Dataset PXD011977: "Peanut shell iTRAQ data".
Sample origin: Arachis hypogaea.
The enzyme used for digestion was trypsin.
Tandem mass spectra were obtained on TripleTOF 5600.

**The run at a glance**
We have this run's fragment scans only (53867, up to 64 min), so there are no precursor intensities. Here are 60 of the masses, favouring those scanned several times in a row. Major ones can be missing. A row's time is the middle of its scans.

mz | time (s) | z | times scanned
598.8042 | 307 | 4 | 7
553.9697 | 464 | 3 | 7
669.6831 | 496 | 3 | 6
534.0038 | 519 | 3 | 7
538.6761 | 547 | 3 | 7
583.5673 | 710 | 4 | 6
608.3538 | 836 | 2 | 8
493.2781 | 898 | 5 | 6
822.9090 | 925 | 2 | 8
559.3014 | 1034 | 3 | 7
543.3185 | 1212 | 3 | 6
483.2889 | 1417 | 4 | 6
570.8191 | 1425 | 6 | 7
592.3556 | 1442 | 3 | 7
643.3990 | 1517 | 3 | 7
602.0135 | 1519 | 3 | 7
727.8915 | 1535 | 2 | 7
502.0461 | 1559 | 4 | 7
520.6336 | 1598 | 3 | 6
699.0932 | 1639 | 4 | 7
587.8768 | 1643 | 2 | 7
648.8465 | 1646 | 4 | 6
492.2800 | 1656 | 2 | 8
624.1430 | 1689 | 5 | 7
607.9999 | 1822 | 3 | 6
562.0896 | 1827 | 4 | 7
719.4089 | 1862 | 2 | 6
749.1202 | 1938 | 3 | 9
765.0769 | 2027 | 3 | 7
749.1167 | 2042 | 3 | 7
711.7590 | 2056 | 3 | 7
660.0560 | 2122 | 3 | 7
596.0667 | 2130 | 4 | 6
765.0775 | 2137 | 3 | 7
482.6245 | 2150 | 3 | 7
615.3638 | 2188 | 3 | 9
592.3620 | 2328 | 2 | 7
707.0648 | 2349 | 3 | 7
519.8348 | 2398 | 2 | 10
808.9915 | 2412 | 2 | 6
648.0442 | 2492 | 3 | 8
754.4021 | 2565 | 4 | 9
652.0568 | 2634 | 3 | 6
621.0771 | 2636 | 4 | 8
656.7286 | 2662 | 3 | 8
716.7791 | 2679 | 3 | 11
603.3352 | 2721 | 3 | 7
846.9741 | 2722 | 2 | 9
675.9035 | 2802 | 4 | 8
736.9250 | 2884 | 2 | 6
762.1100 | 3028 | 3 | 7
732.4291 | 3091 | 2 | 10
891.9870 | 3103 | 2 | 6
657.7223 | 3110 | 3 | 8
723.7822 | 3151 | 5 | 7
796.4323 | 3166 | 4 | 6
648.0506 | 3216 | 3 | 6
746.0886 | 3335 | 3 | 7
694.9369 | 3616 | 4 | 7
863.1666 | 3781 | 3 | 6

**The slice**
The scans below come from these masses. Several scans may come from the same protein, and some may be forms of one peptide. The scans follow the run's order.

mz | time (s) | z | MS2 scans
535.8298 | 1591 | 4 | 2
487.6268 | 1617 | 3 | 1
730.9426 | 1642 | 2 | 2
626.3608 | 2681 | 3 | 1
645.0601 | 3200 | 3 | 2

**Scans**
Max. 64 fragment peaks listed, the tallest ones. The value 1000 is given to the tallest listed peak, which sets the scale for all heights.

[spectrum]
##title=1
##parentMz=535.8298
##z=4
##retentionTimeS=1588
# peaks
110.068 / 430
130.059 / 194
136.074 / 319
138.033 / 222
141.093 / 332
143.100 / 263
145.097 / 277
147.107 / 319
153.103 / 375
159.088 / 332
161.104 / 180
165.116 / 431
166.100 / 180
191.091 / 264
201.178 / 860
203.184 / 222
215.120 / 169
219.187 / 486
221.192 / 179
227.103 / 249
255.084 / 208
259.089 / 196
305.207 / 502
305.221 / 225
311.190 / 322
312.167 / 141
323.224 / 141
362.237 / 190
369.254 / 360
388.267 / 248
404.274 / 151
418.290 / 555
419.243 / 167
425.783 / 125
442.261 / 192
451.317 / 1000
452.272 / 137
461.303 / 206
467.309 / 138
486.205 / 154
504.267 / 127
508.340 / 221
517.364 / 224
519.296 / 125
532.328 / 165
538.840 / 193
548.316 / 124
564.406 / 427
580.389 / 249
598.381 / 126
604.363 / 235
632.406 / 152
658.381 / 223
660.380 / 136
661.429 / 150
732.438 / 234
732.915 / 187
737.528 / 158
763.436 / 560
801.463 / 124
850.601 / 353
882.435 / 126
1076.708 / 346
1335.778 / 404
Proposed sequence: [iTRAQ8plex]-K[iTRAQ8plex]LPEMQQLLK[iTRAQ8plex]
Chance of being right: 0.90
Fragment ions:
b1(2+)	369.254
y1	451.317
y5(2+)	467.309
int. PEMQ	486.205
b4(2+)	538.840
y2	564.406
b5(2+)	604.363
b7(2+)	732.438
b2	850.601
b4	1076.708
b6	1335.778

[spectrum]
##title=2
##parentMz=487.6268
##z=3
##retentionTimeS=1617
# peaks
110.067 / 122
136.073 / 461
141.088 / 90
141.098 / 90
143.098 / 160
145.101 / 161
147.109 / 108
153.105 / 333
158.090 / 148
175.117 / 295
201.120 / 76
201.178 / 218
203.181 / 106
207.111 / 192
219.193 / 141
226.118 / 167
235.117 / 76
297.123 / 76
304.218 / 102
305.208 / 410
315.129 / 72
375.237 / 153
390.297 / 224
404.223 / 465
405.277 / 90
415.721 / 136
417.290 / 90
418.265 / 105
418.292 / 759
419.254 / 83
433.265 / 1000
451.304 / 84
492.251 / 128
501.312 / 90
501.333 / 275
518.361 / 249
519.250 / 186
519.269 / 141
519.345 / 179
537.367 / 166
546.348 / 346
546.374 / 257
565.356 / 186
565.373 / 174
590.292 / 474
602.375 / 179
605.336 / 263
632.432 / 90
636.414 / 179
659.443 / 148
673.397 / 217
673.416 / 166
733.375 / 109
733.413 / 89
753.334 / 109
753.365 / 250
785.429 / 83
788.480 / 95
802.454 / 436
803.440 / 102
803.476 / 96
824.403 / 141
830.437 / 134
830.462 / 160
Proposed sequence: [iTRAQ8plex]-QLIEANLSLR
Chance of being right: 0.99
Fragment ions:
y1-17	158.090
y1	175.117
int. EAN	315.129
y3	375.237
a1	405.277
b1	433.265
a2	518.361
b2	546.348
b3	659.443
y6	673.397
y7-17	785.429
b4	788.480
y7	802.454

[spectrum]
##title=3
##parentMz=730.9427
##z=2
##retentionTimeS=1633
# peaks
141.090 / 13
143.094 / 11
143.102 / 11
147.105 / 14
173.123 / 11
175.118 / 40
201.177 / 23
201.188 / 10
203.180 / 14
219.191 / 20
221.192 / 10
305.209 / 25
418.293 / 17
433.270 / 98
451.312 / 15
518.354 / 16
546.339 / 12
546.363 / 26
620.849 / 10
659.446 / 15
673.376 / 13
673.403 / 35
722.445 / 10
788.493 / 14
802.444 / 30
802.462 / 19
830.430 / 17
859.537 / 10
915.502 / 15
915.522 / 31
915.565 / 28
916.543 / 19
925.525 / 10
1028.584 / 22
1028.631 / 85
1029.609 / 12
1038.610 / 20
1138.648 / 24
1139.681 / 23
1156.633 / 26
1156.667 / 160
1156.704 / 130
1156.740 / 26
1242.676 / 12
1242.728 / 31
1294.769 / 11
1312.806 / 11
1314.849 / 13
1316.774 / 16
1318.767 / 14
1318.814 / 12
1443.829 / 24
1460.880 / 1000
Same neutral mass as scan 2, at another charge and at about the same time. Shared peaks include scan 2's b1, b3, b4, y1, y6 and y7.
Proposed sequence: [iTRAQ8plex]-QLIEANLSLR
Chance of being right: 0.99
Fragment ions:
y1	175.118
b1	433.270
a2	518.354
b2	546.363
b3	659.446
y6	673.403
b4	788.493
y7	802.444
y8	915.522
b8-17	1156.667
precursor	1460.880

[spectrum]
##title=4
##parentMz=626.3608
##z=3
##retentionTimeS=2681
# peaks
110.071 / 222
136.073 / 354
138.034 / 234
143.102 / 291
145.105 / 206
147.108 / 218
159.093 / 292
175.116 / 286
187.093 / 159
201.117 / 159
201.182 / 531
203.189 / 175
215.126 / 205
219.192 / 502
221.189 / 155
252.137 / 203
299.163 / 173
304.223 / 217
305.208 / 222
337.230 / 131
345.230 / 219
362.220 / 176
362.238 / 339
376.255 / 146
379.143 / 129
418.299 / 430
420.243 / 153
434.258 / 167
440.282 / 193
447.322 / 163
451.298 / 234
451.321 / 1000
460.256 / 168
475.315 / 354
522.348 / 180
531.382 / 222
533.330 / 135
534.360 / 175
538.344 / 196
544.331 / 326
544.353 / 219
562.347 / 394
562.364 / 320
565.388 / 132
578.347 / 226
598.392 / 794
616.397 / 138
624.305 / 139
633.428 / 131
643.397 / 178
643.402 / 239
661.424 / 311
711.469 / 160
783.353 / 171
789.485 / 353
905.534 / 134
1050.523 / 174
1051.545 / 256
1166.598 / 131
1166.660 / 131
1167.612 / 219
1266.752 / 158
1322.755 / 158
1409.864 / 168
Proposed sequence: [iTRAQ8plex]-GLSVQFDDLFK[iTRAQ8plex]
Chance of being right: 0.99
Fragment ions:
b1	362.238
a2	447.322
y1	451.321
b2	475.315
a3	534.360
b3-18	544.331
b3	562.347
y2	598.392
a4	633.428
b4-18	643.402
b4	661.424
y3	711.469
b5	789.485
b8	1166.598

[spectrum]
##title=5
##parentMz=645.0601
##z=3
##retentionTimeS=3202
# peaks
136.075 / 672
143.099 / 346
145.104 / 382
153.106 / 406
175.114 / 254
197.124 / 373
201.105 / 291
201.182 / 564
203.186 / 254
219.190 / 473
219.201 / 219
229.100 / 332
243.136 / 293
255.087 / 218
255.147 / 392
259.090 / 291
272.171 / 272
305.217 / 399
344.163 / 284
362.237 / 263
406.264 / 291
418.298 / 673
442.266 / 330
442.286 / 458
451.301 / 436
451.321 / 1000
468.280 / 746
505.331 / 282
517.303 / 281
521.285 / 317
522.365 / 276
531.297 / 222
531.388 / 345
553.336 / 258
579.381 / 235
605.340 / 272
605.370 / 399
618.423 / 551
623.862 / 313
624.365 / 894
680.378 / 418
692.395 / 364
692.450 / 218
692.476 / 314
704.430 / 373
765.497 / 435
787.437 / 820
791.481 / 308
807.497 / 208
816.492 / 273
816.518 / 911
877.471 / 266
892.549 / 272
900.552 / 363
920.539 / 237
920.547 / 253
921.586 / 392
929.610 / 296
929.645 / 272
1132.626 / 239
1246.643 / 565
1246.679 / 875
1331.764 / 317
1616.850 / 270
Proposed sequence: [iTRAQ8plex]-TFAYLLPMLQK[iTRAQ8plex]
Chance of being right: 0.90
Fragment ions:
immonium Y	136.075
intact tag	305.217
b1	406.264
y1	451.321
b2	553.336
y2	579.381
b3	624.365
y3	692.450
b4	787.437
y5	920.547

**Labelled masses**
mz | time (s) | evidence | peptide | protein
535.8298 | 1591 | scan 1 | [iTRAQ8plex]-K[iTRAQ8plex]LPEMQQLLK[iTRAQ8plex] | DExH-box ATP-dependent RNA helicase DExH11 (A0A445AN84)
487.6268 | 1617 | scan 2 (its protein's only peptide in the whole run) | [iTRAQ8plex]-QLIEANLSLR | ATP synthase subunit beta, plastid (A0A445AGZ1) (rests on one peptide)
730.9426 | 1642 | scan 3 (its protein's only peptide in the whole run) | [iTRAQ8plex]-QLIEANLSLR | ATP synthase subunit beta, plastid (A0A445AGZ1) (rests on one peptide)
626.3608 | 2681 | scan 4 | [iTRAQ8plex]-GLSVQFDDLFK[iTRAQ8plex] | DExH-box ATP-dependent RNA helicase DExH11 (A0A445AN84)
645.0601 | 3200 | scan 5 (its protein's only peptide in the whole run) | [iTRAQ8plex]-TFAYLLPMLQK[iTRAQ8plex] | RNA helicase (A0A444YG69) (rests on one peptide)

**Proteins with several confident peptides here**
- Scans 1 and 4: 2 peptides of DExH-box ATP-dependent RNA helicase DExH11 (Ahy_B01g051890, A0A445AN84). These scans cover residues 242-252 and 858-867 of its 1346 residues.